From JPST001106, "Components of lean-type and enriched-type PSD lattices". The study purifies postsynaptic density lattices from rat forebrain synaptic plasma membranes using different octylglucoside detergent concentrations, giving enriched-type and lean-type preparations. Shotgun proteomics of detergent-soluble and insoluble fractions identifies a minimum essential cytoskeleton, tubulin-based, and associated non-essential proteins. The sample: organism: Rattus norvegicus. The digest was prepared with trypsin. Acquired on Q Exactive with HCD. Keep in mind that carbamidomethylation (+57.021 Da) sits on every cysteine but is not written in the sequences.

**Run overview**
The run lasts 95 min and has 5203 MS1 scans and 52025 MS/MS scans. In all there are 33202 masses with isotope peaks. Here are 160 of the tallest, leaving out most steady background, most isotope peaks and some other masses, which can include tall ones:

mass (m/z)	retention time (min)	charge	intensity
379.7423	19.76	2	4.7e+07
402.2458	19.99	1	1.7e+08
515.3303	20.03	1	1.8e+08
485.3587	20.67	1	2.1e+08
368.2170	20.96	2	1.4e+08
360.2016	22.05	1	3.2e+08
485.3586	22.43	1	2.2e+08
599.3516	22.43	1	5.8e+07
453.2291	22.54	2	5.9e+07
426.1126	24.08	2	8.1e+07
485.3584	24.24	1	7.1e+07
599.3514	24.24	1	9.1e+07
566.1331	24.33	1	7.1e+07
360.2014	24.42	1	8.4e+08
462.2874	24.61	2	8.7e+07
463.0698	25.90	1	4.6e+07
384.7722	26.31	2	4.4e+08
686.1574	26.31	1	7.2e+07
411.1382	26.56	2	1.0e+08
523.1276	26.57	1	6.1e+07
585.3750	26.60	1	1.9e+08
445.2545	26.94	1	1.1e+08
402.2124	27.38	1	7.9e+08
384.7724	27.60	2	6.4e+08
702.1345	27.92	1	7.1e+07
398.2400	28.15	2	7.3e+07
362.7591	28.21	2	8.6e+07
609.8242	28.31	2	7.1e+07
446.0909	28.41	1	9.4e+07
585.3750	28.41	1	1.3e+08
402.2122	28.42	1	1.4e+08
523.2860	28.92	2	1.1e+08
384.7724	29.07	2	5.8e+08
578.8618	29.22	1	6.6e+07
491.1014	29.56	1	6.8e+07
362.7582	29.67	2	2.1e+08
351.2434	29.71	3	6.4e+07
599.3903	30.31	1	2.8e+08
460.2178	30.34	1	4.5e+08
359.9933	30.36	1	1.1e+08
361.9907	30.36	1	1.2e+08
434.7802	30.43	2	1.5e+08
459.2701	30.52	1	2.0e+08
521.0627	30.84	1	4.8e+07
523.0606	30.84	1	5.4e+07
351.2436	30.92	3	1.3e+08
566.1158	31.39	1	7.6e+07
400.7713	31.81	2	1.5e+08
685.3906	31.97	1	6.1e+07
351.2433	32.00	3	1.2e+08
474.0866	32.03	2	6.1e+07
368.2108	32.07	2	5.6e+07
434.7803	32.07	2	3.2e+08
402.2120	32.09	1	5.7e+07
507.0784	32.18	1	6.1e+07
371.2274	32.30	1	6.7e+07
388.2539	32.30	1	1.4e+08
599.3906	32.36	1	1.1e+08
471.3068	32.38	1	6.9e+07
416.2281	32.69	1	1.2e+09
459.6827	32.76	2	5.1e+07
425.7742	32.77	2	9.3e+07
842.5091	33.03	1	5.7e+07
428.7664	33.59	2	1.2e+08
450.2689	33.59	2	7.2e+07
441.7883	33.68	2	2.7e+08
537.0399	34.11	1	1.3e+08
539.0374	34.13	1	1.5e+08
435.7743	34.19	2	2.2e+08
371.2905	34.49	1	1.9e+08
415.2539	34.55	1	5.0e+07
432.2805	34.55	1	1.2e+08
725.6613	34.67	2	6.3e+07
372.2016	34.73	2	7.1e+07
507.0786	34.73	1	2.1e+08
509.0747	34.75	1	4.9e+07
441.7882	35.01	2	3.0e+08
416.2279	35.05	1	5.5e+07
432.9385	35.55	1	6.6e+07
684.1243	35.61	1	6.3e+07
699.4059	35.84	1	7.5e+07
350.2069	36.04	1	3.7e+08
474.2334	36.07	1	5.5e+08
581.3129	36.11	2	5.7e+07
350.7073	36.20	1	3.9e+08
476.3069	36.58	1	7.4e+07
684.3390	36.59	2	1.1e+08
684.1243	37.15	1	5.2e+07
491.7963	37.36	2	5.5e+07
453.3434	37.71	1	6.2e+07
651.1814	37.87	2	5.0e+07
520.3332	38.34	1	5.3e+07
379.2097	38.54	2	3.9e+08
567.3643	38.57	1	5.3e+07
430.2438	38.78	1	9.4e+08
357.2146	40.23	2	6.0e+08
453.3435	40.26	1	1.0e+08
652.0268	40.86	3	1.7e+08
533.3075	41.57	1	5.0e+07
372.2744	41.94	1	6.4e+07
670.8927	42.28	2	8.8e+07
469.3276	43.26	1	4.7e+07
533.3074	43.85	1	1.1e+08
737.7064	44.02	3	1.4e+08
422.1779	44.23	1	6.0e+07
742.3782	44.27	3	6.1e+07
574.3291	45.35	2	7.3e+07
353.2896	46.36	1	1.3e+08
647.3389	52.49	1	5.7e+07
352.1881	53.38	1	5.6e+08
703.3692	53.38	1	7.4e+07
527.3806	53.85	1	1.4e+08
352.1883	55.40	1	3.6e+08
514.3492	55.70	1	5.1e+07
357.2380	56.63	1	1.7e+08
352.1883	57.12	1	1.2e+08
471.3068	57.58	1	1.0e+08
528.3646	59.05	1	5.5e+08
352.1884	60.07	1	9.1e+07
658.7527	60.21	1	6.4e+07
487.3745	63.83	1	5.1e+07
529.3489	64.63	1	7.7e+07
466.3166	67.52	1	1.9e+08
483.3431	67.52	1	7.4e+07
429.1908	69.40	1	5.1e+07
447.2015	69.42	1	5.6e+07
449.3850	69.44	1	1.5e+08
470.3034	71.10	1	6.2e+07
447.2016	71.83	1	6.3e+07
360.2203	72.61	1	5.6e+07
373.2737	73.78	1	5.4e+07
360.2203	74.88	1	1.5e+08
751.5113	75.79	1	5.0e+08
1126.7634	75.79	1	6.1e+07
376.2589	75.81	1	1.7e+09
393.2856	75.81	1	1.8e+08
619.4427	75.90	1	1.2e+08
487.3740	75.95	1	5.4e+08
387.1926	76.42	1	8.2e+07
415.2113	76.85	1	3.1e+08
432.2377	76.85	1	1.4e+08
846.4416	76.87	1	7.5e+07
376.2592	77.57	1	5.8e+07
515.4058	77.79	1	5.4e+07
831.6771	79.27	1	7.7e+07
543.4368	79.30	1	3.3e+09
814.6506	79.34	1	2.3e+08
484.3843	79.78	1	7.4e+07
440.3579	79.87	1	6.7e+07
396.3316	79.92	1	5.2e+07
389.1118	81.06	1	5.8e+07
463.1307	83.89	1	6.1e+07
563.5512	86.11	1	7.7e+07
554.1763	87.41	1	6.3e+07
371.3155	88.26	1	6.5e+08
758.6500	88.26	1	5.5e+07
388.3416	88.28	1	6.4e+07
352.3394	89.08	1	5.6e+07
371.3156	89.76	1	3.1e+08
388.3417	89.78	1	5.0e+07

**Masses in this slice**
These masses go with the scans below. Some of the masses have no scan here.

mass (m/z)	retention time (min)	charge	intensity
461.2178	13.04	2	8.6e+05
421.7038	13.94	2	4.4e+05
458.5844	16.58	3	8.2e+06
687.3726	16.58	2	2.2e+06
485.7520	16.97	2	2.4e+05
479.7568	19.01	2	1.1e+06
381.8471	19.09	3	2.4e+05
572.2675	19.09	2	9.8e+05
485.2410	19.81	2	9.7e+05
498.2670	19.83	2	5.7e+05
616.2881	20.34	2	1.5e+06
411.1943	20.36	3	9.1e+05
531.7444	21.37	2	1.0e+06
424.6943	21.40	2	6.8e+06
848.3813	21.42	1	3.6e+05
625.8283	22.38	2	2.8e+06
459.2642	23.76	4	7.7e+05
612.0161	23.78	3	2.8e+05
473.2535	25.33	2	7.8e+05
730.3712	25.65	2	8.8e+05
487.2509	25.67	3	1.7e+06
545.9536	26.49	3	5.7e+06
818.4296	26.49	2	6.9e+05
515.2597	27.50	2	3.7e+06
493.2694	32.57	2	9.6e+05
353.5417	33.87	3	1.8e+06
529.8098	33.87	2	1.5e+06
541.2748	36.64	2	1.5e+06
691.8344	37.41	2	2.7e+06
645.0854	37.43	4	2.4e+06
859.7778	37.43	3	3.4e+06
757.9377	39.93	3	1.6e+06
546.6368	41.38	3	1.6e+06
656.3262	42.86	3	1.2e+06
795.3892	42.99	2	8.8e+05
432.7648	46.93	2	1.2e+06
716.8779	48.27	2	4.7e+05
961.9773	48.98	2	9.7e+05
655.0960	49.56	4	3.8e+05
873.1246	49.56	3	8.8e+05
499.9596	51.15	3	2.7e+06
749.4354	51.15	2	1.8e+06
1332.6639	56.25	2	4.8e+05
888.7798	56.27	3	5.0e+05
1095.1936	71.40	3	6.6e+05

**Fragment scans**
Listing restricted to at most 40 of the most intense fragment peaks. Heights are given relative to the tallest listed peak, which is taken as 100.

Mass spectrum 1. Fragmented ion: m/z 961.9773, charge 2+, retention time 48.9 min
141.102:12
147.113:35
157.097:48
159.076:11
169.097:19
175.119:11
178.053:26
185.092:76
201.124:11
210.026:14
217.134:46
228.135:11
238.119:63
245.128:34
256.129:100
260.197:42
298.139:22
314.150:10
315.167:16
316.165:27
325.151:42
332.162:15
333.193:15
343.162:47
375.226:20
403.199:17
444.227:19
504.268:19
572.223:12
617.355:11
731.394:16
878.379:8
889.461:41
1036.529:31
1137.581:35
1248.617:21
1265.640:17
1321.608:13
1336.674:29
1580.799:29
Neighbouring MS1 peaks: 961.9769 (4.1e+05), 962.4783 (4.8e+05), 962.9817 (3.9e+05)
Proposed peptide: SPASPFAQTFGTNLEDIK - 0.99
Fragment annotation:
y1	147.113
y2	260.197
y3	375.226
y4	504.268
y5	617.355
y6	731.394
y8	889.461
y9	1036.529
y10	1137.581
y11	1265.640
y12	1336.674
y14	1580.799
b2	185.092
b3	256.129
b4	343.162
y11-NH3	1248.617
b3-H2O	238.119
b4-H2O	325.151
a2	157.097
a3	228.135
a4	315.167
internal PA-CO	141.102
internal AS	159.076
internal PA	169.097
internal PF-CO	217.134
internal PF	245.128
internal SPF-H2O	314.150
internal PFA	316.165
internal SPF	332.162
internal ASPF	403.199
internal PFAQ	444.227

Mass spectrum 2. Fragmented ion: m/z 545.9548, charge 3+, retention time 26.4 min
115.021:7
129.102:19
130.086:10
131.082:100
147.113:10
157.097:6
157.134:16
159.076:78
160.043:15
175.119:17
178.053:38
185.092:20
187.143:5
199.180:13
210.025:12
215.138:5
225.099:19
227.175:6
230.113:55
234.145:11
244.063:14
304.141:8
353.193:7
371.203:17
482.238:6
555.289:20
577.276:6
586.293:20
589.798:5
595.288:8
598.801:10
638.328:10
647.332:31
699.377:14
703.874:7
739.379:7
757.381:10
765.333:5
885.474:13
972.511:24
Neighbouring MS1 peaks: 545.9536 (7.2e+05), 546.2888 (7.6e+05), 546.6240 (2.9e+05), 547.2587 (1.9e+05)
Proposed peptide: SAALPSHSSVISQHSK - 0.99
Fragment annotation:
y1	147.113
y2	234.145
y3	371.203
y5	586.293
y6	699.377
y8	885.474
y9	972.511
y10²⁺	555.289
y11²⁺	598.801
y12²⁺	647.332
y13²⁺	703.874
b2	159.076
b3	230.113
y1-H2O	129.102
y1-NH3	130.086
y3-H2O	353.193
y4-NH3	482.238
y11-H2O²⁺	589.798
y12-H2O²⁺	638.328
a2	131.082
internal PS-CO	157.097
internal PS	185.092
internal SH	225.099

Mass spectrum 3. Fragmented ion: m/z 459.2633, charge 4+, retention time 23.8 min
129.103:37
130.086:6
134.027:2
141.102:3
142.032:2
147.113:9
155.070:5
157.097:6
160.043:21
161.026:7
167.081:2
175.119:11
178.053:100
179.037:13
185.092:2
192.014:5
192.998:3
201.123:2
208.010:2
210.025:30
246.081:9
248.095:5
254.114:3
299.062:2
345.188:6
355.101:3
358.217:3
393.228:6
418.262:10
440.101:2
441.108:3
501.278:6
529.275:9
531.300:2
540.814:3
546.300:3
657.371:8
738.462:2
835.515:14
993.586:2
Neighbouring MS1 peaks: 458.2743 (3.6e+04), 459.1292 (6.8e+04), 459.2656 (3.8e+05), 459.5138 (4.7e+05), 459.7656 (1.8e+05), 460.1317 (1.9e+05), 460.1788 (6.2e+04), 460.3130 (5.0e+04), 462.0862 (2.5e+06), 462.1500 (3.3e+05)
Proposed peptide: RTSPSKPSSAPALRPGPK - 0.90
Fragment annotation:
y1	147.113
y7	738.462
y8	835.515
y8²⁺	418.262
y10	993.586
y11²⁺	540.814
y12³⁺	393.228
b3	345.188
b5	529.275
b6	657.371
y1-H2O	129.103
y1-NH3	130.086
a5	501.278

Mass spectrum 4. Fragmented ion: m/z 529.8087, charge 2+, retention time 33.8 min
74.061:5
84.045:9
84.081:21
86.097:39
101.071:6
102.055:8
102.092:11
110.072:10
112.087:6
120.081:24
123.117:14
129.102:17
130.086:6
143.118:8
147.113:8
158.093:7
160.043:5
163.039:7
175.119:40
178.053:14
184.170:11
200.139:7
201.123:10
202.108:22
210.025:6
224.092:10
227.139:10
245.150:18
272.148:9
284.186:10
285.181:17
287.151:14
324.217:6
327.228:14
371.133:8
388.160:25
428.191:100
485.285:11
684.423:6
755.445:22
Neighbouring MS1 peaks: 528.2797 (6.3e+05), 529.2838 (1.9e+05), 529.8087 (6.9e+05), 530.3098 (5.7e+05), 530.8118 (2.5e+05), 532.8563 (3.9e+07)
Proposed peptide: FRGPLLAER - 0.90
Fragment annotation:
y1	175.119
b6	684.423
b7	755.445
y1-NH3	158.093
b2-NH3	287.151
imm(E-H2O)	84.045
imm(L/I)	86.097
imm(E)	102.055
imm(R-NH3)	112.087
imm(F)	120.081

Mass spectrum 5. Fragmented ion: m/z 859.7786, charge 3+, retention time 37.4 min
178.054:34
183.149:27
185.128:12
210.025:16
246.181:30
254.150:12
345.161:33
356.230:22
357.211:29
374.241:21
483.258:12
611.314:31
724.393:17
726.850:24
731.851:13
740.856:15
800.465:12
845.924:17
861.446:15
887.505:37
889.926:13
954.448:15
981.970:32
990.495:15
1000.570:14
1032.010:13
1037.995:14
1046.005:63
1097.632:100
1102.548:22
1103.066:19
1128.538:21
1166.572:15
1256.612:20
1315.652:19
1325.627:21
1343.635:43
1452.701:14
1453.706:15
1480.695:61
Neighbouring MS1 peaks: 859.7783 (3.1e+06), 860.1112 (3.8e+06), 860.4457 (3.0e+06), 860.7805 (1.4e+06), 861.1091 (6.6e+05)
Proposed peptide: ALCAEADRLQQSHPLSANQIQVK - 0.99
Fragment annotation:
y2	246.181
y3	374.241
y7	800.465
y8	887.505
y9	1000.570
y10	1097.632
b2	185.128
b3	345.161
b10	1128.538
b11	1256.612
b12	1343.635
b13	1480.695
b13²⁺	740.856
b15²⁺	845.924
b18²⁺	981.970
b19²⁺	1046.005
b20²⁺	1102.548
b21²⁺	1166.572
y3-H2O	356.230
y3-NH3	357.211
b12-H2O	1325.627
b13-H2O²⁺	731.851
a13	1452.701
internal PLSAN	483.258
internal PLSANQ	611.314
a13 isotope	1453.706

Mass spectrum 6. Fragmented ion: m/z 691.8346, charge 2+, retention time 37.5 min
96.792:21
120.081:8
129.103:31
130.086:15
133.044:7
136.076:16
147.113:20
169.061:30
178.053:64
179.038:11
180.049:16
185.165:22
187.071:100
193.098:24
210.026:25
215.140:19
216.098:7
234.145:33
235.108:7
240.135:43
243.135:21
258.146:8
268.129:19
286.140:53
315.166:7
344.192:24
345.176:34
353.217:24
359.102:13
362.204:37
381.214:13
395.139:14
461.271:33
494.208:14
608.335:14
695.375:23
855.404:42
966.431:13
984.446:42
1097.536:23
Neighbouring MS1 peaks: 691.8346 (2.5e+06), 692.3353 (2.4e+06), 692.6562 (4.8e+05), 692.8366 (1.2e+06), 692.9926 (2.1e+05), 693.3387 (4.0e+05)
Proposed peptide: EGVIECSFVQSK - 0.99
Fragment annotation:
y1	147.113
y2	234.145
y3	362.204
y4	461.271
y5	608.335
y6	695.375
y7	855.404
y8	984.446
y9	1097.536
b2	187.071
b3	286.140
y1-H2O	129.103
y1-NH3	130.086
y3-H2O	344.192
y3-NH3	345.176
y8-H2O	966.431
b2-H2O	169.061
b3-H2O	268.129
b4-H2O	381.214
a3	258.146
internal IE-CO	215.140
internal QS	216.098
internal SF	235.108
internal IE	243.135
internal VQS	315.166
internal CSF	395.139
internal CSFV	494.208
imm(F)	120.081
imm(C(cam))	133.044

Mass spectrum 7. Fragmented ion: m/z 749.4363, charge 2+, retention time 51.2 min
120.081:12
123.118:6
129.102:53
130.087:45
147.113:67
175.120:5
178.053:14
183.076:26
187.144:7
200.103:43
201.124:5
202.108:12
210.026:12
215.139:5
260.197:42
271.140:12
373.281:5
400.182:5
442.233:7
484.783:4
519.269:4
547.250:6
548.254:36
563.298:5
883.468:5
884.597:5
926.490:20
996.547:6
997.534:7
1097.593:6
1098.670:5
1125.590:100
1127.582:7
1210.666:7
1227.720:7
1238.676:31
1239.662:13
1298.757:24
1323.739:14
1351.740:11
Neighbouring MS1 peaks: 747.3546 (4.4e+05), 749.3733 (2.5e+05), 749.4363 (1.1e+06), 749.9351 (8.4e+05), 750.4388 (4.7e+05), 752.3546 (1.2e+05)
Proposed peptide: AQAEVDRLLEILK - 0.99
Fragment annotation:
y1	147.113
y2	260.197
y3	373.281
y7	884.597
y10	1227.720
y11	1298.757
b2	200.103
b3	271.140
b4	400.182
b8	883.468
b8²⁺	442.233
b9	996.547
b10	1125.590
b10²⁺	563.298
b11	1238.676
y1-H2O	129.102
y1-NH3	130.087
b2-NH3	183.076
a10	1097.593

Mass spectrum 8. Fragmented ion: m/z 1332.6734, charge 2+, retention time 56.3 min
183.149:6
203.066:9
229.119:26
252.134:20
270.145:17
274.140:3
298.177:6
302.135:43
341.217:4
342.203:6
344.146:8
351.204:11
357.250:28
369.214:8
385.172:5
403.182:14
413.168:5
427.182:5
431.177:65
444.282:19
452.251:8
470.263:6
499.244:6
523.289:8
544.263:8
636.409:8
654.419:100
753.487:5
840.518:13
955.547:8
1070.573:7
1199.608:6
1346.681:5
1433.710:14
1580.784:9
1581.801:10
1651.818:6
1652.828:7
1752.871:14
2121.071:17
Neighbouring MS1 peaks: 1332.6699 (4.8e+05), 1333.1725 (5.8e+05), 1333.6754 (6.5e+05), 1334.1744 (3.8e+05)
Proposed peptide: SDVEIPATVTAFSFEDDSVPLSPLK - 0.99
Fragment annotation:
y3	357.250
y4	444.282
y6	654.419
y7	753.487
y8	840.518
y9	955.547
y10	1070.573
y11	1199.608
y12	1346.681
y13	1433.710
y14	1580.784
y15	1651.818
y16	1752.871
y20	2121.071
b2	203.066
b3	302.135
b4	431.177
b5	544.263
y6-H2O	636.409
b4-H2O	413.168
a3	274.140
a4	403.182
internal VE	229.119
internal PAT-H2O	252.134
internal PAT	270.145
internal PLS	298.177
internal VEI	342.203
internal DVE	344.146
internal PATV	369.214
internal PATVT	470.263
y14 isotope	1581.801
y15 isotope	1652.828

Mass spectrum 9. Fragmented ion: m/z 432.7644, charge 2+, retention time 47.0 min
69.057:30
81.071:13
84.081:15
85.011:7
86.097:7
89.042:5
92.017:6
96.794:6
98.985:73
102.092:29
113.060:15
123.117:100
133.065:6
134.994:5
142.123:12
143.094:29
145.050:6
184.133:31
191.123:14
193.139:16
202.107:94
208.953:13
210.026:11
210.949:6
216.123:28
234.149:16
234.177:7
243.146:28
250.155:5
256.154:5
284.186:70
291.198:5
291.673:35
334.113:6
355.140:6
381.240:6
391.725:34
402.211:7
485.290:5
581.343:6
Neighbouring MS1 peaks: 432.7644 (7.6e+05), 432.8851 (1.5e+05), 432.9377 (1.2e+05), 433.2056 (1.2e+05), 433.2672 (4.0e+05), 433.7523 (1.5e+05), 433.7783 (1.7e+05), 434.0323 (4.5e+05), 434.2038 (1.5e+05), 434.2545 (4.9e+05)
Proposed peptide: unassigned

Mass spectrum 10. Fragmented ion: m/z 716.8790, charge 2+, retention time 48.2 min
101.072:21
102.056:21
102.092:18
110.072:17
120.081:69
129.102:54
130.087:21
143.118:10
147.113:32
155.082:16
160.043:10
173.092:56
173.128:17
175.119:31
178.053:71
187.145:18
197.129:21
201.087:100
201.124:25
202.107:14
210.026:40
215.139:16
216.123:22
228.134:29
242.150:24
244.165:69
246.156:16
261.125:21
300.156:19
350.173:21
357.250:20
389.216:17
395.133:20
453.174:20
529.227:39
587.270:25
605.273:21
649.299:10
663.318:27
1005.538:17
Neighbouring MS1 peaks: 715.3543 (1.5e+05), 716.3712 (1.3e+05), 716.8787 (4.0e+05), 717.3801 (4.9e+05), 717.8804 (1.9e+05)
Proposed peptide: AEVQMEFIQLPK - 0.99
Fragment annotation:
y1	147.113
y2	244.165
y3	357.250
y8	1005.538
b2	201.087
b3	300.156
y1-H2O	129.102
y1-NH3	130.087
a2	173.092
internal FIQ	389.216
imm(Q)	101.072
imm(E)	102.056
imm(F)	120.081

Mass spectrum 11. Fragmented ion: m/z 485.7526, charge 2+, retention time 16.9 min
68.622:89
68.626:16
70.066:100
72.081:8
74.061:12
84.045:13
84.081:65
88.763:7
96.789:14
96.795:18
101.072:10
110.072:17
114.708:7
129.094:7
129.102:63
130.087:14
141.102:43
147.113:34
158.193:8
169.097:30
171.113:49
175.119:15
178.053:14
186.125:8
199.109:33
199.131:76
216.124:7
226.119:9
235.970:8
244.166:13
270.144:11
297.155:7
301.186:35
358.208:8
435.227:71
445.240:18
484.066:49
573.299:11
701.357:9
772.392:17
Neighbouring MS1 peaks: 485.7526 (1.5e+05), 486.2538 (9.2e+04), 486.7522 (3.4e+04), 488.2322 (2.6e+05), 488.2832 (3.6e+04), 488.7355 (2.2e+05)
Proposed peptide: TPAQQSGPGK - 0.99
Fragment annotation:
y1	147.113
y3	301.186
y4	358.208
y5	445.240
y6	573.299
y7	701.357
y8	772.392
y9²⁺	435.227
b2	199.109
b3	270.144
y1-H2O	129.102
y1-NH3	130.087
y2-H2O	186.125
a1	74.061
a2	171.113
internal PA-CO	141.102
internal PA	169.097
internal PAQ	297.155
imm(P)	70.066
imm(Q-NH3)	84.045
imm(K-NH3)	84.081
imm(Q)	101.072

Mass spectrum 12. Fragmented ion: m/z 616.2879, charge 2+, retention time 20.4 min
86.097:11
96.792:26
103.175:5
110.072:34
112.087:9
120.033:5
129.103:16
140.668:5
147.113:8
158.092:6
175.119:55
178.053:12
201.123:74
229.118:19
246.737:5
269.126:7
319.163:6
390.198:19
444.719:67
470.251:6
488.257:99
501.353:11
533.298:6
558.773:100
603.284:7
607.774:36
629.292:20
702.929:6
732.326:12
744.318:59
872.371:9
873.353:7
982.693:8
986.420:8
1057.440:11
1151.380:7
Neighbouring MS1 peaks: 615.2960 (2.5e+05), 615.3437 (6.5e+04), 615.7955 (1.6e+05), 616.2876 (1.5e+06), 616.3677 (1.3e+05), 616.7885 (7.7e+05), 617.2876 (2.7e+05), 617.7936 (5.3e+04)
Proposed peptide: DLDREDQGQR - 0.99
Fragment annotation:
y1	175.119
y4	488.257
y5	603.284
y6	732.326
y7²⁺	444.719
y9²⁺	558.773
b2	229.118
b5	629.292
b6	744.318
b7	872.371
y1-NH3	158.092
y8-NH3	986.420
a2	201.123
p-NH3²⁺	607.774
imm(L/I)	86.097
imm(R-NH3)	112.087

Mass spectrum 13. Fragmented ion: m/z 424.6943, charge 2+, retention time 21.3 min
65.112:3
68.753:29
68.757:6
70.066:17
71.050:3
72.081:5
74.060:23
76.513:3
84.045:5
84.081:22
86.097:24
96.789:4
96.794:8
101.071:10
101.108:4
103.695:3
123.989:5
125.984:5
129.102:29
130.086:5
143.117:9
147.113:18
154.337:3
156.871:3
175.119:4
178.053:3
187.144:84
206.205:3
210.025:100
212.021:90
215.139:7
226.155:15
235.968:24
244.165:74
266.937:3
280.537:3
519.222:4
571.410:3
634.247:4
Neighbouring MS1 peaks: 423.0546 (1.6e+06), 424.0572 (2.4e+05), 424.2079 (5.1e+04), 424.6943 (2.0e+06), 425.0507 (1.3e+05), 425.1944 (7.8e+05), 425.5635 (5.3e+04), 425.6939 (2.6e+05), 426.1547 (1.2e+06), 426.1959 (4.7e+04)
Proposed peptide: TLDCDPK - 0.95
Fragment annotation:
y1	147.113
y2	244.165
y4	519.222
y5	634.247
b2	215.139
y1-H2O	129.102
y1-NH3	130.086
y2-H2O	226.155
a1	74.060
a2	187.144
imm(P)	70.066
imm(K-NH3)	84.081
imm(L/I)	86.097
imm(K)	101.108

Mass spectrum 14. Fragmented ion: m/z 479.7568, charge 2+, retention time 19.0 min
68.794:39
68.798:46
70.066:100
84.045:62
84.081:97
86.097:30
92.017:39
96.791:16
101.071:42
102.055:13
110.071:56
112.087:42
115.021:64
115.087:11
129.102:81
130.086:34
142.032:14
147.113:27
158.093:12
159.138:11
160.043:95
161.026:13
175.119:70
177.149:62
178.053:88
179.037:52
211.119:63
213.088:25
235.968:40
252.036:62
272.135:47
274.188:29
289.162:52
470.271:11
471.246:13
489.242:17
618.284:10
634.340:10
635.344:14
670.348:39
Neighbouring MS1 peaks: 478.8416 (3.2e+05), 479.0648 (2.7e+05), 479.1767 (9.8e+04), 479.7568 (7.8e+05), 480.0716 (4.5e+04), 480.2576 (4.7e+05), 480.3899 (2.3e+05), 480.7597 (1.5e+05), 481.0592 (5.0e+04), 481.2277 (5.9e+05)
Proposed peptide: ARIEAENR - 0.98
Fragment annotation:
y1	175.119
y2	289.162
y4	489.242
y5	618.284
b4	470.271
b6	670.348
y1-NH3	158.093
y2-NH3	272.135
b2-NH3	211.119
p-NH3²⁺	471.246
imm(E-H2O)	84.045
imm(L/I)	86.097
imm(E)	102.055
imm(R-NH3)	112.087

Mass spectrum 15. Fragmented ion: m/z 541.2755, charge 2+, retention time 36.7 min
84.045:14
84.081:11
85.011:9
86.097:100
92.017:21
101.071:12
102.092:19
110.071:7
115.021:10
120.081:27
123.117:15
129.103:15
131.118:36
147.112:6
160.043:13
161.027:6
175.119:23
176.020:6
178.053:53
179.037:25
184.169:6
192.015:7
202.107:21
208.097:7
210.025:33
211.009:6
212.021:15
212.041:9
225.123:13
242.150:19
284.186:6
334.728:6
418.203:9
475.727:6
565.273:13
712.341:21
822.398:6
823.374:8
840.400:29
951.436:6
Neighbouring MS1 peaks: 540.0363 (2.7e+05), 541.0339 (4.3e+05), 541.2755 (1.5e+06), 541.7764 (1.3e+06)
Proposed peptide: LQQFFNER - 0.99
Fragment annotation:
y1	175.119
y3	418.203
y4	565.273
y5	712.341
y6	840.400
b2	242.150
y6-NH3	823.374
y7-NH3	951.436
y7-H2O²⁺	475.727
b2-NH3	225.123
imm(E-H2O)	84.045
imm(L/I)	86.097
imm(Q)	101.071
imm(F)	120.081

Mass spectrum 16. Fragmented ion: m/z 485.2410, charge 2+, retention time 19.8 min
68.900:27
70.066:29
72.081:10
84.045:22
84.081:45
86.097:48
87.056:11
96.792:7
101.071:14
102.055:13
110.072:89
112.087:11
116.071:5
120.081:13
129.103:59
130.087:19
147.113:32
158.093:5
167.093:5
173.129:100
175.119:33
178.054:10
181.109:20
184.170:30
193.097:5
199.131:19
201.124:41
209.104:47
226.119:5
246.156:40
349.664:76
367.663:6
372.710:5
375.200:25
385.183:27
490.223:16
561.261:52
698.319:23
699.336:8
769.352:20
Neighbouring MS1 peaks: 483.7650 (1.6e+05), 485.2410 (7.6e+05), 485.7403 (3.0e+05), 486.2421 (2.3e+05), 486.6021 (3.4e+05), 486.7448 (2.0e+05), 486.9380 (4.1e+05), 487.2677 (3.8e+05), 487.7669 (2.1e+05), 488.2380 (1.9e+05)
Proposed peptide: SLAHADEAR - 0.99
Fragment annotation:
y1	175.119
y2	246.156
y3	375.200
y4	490.223
y5	561.261
y6	698.319
y6²⁺	349.664
y7	769.352
y7²⁺	385.183
b2	201.124
y1-NH3	158.093
a2	173.129
internal AH-CO	181.109
internal AH	209.104
imm(E-H2O)	84.045
imm(L/I)	86.097
imm(E)	102.055
imm(H)	110.072
imm(R-NH3)	112.087

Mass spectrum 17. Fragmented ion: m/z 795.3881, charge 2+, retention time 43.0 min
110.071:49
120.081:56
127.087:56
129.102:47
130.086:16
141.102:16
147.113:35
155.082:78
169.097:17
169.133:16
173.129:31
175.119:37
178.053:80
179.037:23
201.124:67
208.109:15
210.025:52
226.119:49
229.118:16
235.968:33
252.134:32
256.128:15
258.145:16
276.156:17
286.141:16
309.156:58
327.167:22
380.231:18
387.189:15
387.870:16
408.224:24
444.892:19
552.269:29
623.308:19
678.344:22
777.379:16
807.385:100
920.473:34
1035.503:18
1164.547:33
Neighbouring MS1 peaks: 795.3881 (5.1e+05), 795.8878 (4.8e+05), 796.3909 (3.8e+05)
Proposed peptide: GPATVEDLPSAFEEK - 0.99
Fragment annotation:
y1	147.113
y2	276.156
y4	552.269
y5	623.308
y7	807.385
y8	920.473
y9	1035.503
y10	1164.547
b2	155.082
b3	226.119
b4	327.167
y1-H2O	129.102
y1-NH3	130.086
y2-H2O	258.145
y3-H2O	387.189
b3-H2O	208.109
b4-H2O	309.156
b5-H2O	408.224
a2	127.087
internal PA-CO	141.102
internal PA	169.097
internal TV-CO	173.129
internal TV	201.124
internal VE	229.118
internal PSA	256.128
imm(F)	120.081

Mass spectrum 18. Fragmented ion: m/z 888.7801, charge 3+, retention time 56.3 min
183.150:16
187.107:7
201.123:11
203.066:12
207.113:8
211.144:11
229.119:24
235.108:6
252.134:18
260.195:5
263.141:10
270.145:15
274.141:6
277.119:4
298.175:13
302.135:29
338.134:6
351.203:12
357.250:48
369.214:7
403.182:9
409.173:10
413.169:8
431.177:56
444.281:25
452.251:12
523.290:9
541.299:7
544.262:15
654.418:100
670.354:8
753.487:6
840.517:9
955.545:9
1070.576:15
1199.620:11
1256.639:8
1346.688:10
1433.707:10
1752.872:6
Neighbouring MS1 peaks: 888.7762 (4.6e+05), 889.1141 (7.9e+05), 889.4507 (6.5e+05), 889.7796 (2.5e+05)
Same neutral mass as scan 8, at another charge and at about the same time. The peaks in common include that scan's y7, y8, y9, y10, y11, y12, y13 and y16.
Proposed peptide: SDVEIPATVTAFSFEDDSVPLSPLK - 0.99
Fragment annotation:
y2	260.195
y3	357.250
y4	444.281
y6	654.418
y7	753.487
y8	840.517
y9	955.545
y10	1070.576
y11	1199.620
y12	1346.688
y13	1433.707
y16	1752.872
b2	203.066
b3	302.135
b4	431.177
b5	544.262
b4-H2O	413.169
a3	274.141
a4	403.182
internal IP-CO	183.150
internal SV	187.107
internal TV	201.123
internal FS-CO	207.113
internal IP	211.144
internal VE	229.119
internal FS	235.108
internal PAT-H2O	252.134
internal PAT	270.145
internal FE	277.119
internal PLS	298.175
internal PATV	369.214
internal PATVTA	541.299

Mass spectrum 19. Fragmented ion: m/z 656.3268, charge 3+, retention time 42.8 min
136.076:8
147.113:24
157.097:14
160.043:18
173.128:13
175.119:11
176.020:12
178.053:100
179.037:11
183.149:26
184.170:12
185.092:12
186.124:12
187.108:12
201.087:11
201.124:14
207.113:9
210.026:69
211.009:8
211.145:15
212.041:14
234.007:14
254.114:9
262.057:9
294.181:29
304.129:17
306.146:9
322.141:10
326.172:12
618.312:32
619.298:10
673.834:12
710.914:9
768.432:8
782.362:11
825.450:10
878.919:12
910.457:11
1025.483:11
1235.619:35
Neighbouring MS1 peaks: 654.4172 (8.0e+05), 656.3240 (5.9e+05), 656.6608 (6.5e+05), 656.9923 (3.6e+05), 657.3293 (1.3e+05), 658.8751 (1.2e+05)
Proposed peptide: LPSSFAEPLDKEETEFK - 0.90
Fragment annotation:
y1	147.113
y2	294.181
y6	782.362
y7	910.457
y8	1025.483
y10	1235.619
y10²⁺	618.312
y15²⁺	878.919
b2	211.145
y11-H2O²⁺	673.834
a2	183.149
internal SSF-H2O	304.129
internal SFA	306.146
internal SSF	322.141
internal PLD	326.172

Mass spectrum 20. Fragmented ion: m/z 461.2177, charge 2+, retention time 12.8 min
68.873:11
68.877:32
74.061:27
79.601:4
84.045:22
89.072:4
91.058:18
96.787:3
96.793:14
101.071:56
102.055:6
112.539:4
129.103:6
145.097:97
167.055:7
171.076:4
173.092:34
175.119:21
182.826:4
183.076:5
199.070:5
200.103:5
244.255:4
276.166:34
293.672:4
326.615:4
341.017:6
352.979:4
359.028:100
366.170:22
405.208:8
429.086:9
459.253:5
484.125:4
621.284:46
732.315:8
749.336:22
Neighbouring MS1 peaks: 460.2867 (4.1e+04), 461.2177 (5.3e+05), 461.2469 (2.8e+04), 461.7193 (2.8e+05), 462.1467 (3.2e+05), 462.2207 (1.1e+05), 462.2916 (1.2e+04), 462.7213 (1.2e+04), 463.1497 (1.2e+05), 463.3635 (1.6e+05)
Proposed peptide: TAQSEETR - 0.99
Fragment annotation:
y1	175.119
y2	276.166
y3	405.208
y5	621.284
y6	749.336
b2	173.092
y6-NH3	732.315
y6-H2O²⁺	366.170
a1	74.061
a2	145.097
internal AQ	200.103
imm(E-H2O)	84.045
imm(Q)	101.071
imm(E)	102.055

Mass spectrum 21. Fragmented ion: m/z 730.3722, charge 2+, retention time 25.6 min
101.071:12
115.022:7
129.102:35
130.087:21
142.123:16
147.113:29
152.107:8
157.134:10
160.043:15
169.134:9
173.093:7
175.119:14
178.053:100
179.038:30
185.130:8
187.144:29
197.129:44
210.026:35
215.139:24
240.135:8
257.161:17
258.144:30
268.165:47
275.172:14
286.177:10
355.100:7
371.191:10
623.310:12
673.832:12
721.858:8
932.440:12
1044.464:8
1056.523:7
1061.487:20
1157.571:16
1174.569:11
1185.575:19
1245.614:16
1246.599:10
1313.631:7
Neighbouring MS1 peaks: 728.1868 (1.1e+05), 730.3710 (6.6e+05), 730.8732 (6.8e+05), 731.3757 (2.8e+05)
Proposed peptide: LTALEERENEQK - 0.99
Fragment annotation:
y1	147.113
y2	275.172
y7	932.440
y8	1061.487
y9	1174.569
y10	1245.614
y10²⁺	623.310
y11²⁺	673.832
b2	215.139
b3	286.177
b9	1056.523
b10	1185.575
b11	1313.631
y1-H2O	129.102
y1-NH3	130.087
y2-H2O	257.161
y2-NH3	258.144
y8-NH3	1044.464
b2-H2O	197.129
b3-H2O	268.165
a2	187.144
p-NH3²⁺	721.858
internal AL-CO	157.134
internal TA	173.093
internal AL	185.130
imm(Q)	101.071

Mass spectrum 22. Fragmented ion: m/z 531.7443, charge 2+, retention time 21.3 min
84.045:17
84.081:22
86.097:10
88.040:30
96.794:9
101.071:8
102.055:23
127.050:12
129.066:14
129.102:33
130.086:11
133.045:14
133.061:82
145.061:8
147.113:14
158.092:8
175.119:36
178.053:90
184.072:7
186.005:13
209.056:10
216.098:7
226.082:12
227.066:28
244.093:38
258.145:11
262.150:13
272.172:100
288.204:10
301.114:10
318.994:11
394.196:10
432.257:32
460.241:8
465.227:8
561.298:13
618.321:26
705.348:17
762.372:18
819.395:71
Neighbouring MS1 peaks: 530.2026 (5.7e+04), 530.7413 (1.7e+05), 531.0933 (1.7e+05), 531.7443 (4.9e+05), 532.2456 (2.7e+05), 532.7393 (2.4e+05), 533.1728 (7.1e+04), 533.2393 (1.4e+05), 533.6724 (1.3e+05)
Proposed peptide: DQGGSGEGLSR - 0.99
Fragment annotation:
y1	175.119
y2	262.150
y4	432.257
y5	561.298
y6	618.321
y7	705.348
y8	762.372
y9	819.395
b2	244.093
b3	301.114
y1-NH3	158.092
y10-H2O²⁺	465.227
b2-H2O	226.082
b2-NH3	227.066
a1	88.040
a2	216.098
internal GS-H2O	127.050
internal GS	145.061
internal GLS	258.145
imm(E-H2O)	84.045
imm(L/I)	86.097
imm(Q)	101.071
imm(E)	102.055

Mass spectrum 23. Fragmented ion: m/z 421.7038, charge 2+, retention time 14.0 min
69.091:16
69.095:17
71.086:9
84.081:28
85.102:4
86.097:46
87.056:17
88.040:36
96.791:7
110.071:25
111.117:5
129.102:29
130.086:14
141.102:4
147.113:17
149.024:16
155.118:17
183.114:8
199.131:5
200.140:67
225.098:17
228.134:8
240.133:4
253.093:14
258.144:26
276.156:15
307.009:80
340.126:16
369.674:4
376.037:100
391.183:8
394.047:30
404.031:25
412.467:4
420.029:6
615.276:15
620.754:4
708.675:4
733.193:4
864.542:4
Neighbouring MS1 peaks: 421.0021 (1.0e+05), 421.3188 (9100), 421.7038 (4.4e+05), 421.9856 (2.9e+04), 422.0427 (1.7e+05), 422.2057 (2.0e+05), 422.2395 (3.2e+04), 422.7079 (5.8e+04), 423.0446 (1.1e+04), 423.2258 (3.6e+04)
Proposed peptide: NLSHDEK - 0.90
Fragment annotation:
y1	147.113
y2	276.156
y3	391.183
y5	615.276
b2	228.134
y1-H2O	129.102
y1-NH3	130.086
y2-H2O	258.144
a1	87.056
a2	200.140
internal SHD	340.126
imm(K-NH3)	84.081
imm(L/I)	86.097
imm(D)	88.040
imm(H)	110.071

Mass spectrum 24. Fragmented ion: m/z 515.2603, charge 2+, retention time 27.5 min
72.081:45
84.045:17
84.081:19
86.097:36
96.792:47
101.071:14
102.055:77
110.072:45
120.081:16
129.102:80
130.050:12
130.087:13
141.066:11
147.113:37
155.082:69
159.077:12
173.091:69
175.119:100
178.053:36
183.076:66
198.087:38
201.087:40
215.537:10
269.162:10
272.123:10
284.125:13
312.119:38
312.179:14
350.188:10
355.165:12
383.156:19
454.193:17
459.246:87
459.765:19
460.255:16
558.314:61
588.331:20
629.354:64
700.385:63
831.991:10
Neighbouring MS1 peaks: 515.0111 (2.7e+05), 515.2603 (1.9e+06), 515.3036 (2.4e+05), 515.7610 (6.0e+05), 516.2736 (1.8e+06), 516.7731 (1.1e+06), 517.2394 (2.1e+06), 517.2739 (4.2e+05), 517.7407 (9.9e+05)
Proposed peptide: EAEAAVFHR - 0.99
Fragment annotation:
y1	175.119
y2	312.179
y3	459.246
y4	558.314
y5	629.354
y6	700.385
b2	201.087
b2-H2O	183.076
b3-H2O	312.119
b4-H2O	383.156
b5-H2O	454.193
a1	102.055
a2	173.091
internal AEA	272.123
imm(V)	72.081
imm(E-H2O)	84.045
imm(H)	110.072
imm(F)	120.081

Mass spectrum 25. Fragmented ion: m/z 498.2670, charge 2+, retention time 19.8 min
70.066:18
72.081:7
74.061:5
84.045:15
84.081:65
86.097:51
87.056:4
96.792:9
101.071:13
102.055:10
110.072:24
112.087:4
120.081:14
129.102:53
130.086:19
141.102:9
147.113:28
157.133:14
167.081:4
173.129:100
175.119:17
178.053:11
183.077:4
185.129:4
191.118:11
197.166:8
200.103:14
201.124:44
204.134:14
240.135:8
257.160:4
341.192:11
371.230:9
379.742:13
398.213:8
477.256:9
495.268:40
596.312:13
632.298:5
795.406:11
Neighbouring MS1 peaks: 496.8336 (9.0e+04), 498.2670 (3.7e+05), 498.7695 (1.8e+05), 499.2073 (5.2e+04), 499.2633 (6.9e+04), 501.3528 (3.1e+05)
Proposed peptide: SLAQTPGHGK - 0.99
Fragment annotation:
y1	147.113
y2	204.134
y3	341.192
y4	398.213
y5	495.268
y6	596.312
y8	795.406
b2	201.124
y1-H2O	129.102
y1-NH3	130.086
a2	173.129
internal LA-CO	157.133
internal LA	185.129
internal AQ	200.103
imm(P)	70.066
imm(T)	74.061
imm(Q-NH3)	84.045
imm(K-NH3)	84.081
imm(L/I)	86.097
imm(Q)	101.071
imm(H)	110.072

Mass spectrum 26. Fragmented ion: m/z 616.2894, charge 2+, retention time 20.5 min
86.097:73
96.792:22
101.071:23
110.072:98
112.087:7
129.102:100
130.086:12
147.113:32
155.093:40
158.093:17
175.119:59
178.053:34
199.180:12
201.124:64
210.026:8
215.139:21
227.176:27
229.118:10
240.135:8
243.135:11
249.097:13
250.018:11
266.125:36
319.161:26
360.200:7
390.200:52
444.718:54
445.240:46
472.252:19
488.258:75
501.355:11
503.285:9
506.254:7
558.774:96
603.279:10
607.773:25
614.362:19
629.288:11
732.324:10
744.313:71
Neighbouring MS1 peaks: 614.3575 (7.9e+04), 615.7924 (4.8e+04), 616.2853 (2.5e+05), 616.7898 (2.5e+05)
The same precursor as scan 12 and at about the same time. The peaks in common include that scan's b5, b6, y1, y4, y5, y6, y7²⁺ and y9²⁺.
Proposed peptide: DLDREDQGQR - 0.99
Fragment annotation:
y1	175.119
y3	360.200
y4	488.258
y5	603.279
y6	732.324
y7²⁺	444.718
y9²⁺	558.774
b2	229.118
b5	629.288
b6	744.313
y1-NH3	158.093
a2	201.124
p-NH3²⁺	607.773
imm(L/I)	86.097
imm(Q)	101.071
imm(R-NH3)	112.087

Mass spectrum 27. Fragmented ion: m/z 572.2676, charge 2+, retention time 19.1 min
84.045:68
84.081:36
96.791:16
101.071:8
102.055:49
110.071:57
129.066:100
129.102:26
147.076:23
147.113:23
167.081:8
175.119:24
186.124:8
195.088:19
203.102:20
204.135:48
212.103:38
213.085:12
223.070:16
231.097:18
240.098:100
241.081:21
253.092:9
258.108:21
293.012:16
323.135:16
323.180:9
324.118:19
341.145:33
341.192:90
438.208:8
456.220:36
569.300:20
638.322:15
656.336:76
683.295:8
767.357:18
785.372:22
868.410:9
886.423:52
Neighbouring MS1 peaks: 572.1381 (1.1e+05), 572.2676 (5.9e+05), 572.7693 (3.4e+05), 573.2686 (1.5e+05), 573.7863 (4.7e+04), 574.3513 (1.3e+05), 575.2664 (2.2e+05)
Proposed peptide: EQTESIDHGK - 0.99
Fragment annotation:
y1	147.113
y2	204.135
y3	341.192
y4	456.220
y5	569.300
y6	656.336
y7	785.372
y8	886.423
b2	258.108
y1-H2O	129.102
y2-H2O	186.124
y3-H2O	323.180
y4-H2O	438.208
y6-H2O	638.322
y8-H2O	868.410
b2-H2O	240.098
b2-NH3	241.081
b3-H2O	341.145
a1	102.055
internal HG	195.088
internal TE-CO	203.102
internal TE-H2O	213.085
internal TE	231.097
internal DH	253.092
imm(E-H2O)	84.045
imm(K-NH3)	84.081
imm(Q)	101.071
imm(H)	110.071

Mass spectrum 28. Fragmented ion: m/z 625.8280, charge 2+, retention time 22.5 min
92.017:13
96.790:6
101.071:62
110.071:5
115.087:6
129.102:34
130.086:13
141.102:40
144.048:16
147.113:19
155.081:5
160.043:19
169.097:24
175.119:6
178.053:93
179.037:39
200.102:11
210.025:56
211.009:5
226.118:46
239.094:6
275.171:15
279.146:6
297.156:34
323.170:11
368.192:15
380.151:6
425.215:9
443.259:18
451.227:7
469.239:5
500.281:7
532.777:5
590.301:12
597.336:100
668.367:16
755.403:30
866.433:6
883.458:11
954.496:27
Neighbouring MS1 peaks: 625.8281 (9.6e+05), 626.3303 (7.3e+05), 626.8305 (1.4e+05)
Proposed peptide: APQAQSAPGPAGAK - 0.99
Fragment annotation:
y1	147.113
y3	275.171
y5	443.259
y6	500.281
y7	597.336
y8	668.367
y9	755.403
y10	883.458
y11	954.496
y13²⁺	590.301
b2	169.097
b3	297.156
b4	368.192
y1-H2O	129.102
y1-NH3	130.086
y10-NH3	866.433
y11-NH3²⁺	469.239
y12-H2O²⁺	532.777
b3-H2O	279.146
a2	141.102
internal PG	155.081
internal QA	200.102
internal PQ	226.118
internal APGP	323.170
internal PQAQ	425.215
internal PGPAGA	451.227
imm(Q)	101.071

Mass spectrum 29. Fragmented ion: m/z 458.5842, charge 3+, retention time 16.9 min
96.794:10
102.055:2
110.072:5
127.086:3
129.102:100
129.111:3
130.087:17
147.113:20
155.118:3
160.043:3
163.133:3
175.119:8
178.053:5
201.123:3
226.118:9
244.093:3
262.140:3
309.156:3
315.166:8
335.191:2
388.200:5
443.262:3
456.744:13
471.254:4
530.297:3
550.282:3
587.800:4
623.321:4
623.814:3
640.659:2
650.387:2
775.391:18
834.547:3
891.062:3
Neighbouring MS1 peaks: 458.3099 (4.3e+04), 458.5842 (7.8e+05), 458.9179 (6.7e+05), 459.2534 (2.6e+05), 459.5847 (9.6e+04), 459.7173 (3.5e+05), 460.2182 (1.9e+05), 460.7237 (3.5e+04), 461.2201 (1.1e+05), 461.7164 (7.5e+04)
Proposed peptide: KADGVKPQTNSTK - 0.99
Fragment annotation:
y1	147.113
y3	335.191
y5	550.282
y7	775.391
y7²⁺	388.200
y10²⁺	530.297
y11²⁺	587.800
y12²⁺	623.321
b3	315.166
b5	471.254
y1-H2O	129.102
y1-NH3	130.087
a5	443.262
internal ADG	244.093

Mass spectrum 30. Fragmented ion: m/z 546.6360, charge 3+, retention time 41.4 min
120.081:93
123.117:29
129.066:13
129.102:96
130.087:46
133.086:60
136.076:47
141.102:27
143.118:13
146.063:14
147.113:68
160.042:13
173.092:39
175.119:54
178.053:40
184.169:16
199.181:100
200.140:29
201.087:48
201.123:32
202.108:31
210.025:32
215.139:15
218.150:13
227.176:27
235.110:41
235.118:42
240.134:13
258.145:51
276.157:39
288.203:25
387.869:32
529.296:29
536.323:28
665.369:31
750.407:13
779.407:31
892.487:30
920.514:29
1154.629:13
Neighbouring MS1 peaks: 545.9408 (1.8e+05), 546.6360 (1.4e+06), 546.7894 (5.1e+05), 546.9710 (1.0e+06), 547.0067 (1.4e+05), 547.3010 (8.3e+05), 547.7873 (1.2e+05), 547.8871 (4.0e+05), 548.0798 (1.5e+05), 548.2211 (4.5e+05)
Proposed peptide: ILEQPHAVLFVDEK - 0.99
Fragment annotation:
y1	147.113
y2	276.157
y6	750.407
y8	920.514
y9²⁺	529.296
y10	1154.629
b2	227.176
y1-H2O	129.102
y1-NH3	130.087
y2-H2O	258.145
a2	199.181
imm(F)	120.081

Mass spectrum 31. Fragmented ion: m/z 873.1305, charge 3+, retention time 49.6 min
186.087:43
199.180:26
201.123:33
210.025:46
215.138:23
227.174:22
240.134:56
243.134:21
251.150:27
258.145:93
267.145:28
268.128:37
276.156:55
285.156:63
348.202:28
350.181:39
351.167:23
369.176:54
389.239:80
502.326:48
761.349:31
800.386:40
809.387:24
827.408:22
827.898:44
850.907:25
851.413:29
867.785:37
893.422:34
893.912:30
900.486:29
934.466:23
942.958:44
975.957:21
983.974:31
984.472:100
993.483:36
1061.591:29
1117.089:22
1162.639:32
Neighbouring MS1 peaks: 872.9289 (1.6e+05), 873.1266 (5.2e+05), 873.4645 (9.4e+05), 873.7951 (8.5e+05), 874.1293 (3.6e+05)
Proposed peptide: QGVTPLHLASQEGHTDMVTLLLEK - 0.90
Fragment annotation:
y2	276.156
y3	389.239
y4	502.326
y9	1061.591
y10	1162.639
b2	186.087
b3	285.156
y2-H2O	258.145
b3-H2O	267.145
b3-NH3	268.128
b4-NH3	369.176
b9-NH3	900.486
b16-H2O²⁺	827.408
b16-NH3²⁺	827.898
b17-NH3²⁺	893.422
b18-NH3²⁺	942.958
internal LL-CO	199.180
internal VT	201.123
internal TL	215.138
internal LL	227.174
internal LE	243.134
internal LH	251.150
internal PLH	348.202

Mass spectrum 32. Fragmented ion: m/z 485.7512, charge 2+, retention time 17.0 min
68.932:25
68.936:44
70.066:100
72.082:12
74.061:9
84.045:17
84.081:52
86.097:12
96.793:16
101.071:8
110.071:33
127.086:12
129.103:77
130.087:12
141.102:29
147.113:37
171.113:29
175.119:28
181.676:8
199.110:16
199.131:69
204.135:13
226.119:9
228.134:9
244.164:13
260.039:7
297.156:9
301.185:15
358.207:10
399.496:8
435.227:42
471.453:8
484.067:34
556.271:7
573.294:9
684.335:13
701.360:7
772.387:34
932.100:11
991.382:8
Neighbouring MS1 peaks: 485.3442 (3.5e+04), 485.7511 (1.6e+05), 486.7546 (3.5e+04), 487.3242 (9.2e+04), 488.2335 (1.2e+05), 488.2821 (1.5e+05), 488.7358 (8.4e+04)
Same precursor as scan 11 and at about the same time. The peaks in common include scan 11's b2, y1, y3, y4, y6, y7, y8 and y9²⁺.
Proposed peptide: TPAQQSGPGK - 0.99
Fragment annotation:
y1	147.113
y2	204.135
y3	301.185
y4	358.207
y6	573.294
y7	701.360
y8	772.387
y9²⁺	435.227
b2	199.110
y1-H2O	129.103
y1-NH3	130.087
y6-NH3	556.271
y7-NH3	684.335
a1	74.061
a2	171.113
internal PAQ	297.156
imm(P)	70.066
imm(Q-NH3)	84.045
imm(K-NH3)	84.081
imm(Q)	101.071

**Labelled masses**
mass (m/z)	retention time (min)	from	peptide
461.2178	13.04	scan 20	TAQSEETR
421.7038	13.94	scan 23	NLSHDEK
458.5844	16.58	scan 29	KADGVKPQTNSTK
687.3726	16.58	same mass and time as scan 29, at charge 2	KADGVKPQTNSTK
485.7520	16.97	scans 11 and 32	TPAQQSGPGK
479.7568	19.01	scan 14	ARIEAENR
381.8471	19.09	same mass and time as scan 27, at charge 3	EQTESIDHGK
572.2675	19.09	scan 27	EQTESIDHGK
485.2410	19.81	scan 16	SLAHADEAR
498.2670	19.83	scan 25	SLAQTPGHGK
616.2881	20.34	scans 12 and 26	DLDREDQGQR
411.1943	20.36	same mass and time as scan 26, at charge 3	DLDREDQGQR
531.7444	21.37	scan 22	DQGGSGEGLSR
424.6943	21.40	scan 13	TLDCDPK
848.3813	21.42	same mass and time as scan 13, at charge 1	TLDCDPK
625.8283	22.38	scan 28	APQAQSAPGPAGAK
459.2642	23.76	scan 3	RTSPSKPSSAPALRPGPK
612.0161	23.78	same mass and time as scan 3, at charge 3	RTSPSKPSSAPALRPGPK
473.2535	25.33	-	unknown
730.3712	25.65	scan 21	LTALEERENEQK
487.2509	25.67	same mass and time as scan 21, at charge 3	LTALEERENEQK
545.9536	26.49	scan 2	SAALPSHSSVISQHSK
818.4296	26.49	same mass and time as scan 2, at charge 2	SAALPSHSSVISQHSK
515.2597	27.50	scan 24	EAEAAVFHR
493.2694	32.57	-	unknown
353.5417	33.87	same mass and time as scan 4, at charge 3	FRGPLLAER
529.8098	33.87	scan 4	FRGPLLAER
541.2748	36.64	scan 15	LQQFFNER
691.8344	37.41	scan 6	EGVIECSFVQSK
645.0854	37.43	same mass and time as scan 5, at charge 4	ALCAEADRLQQSHPLSANQIQVK
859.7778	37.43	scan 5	ALCAEADRLQQSHPLSANQIQVK
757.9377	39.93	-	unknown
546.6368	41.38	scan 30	ILEQPHAVLFVDEK
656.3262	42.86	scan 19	LPSSFAEPLDKEETEFK
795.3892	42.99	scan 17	GPATVEDLPSAFEEK
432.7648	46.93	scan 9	unknown
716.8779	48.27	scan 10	AEVQMEFIQLPK
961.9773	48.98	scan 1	SPASPFAQTFGTNLEDIK
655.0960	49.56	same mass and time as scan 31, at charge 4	QGVTPLHLASQEGHTDMVTLLLEK
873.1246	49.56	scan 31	QGVTPLHLASQEGHTDMVTLLLEK
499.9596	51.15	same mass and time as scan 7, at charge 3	AQAEVDRLLEILK
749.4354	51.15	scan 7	AQAEVDRLLEILK
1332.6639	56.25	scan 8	SDVEIPATVTAFSFEDDSVPLSPLK
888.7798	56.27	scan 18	SDVEIPATVTAFSFEDDSVPLSPLK
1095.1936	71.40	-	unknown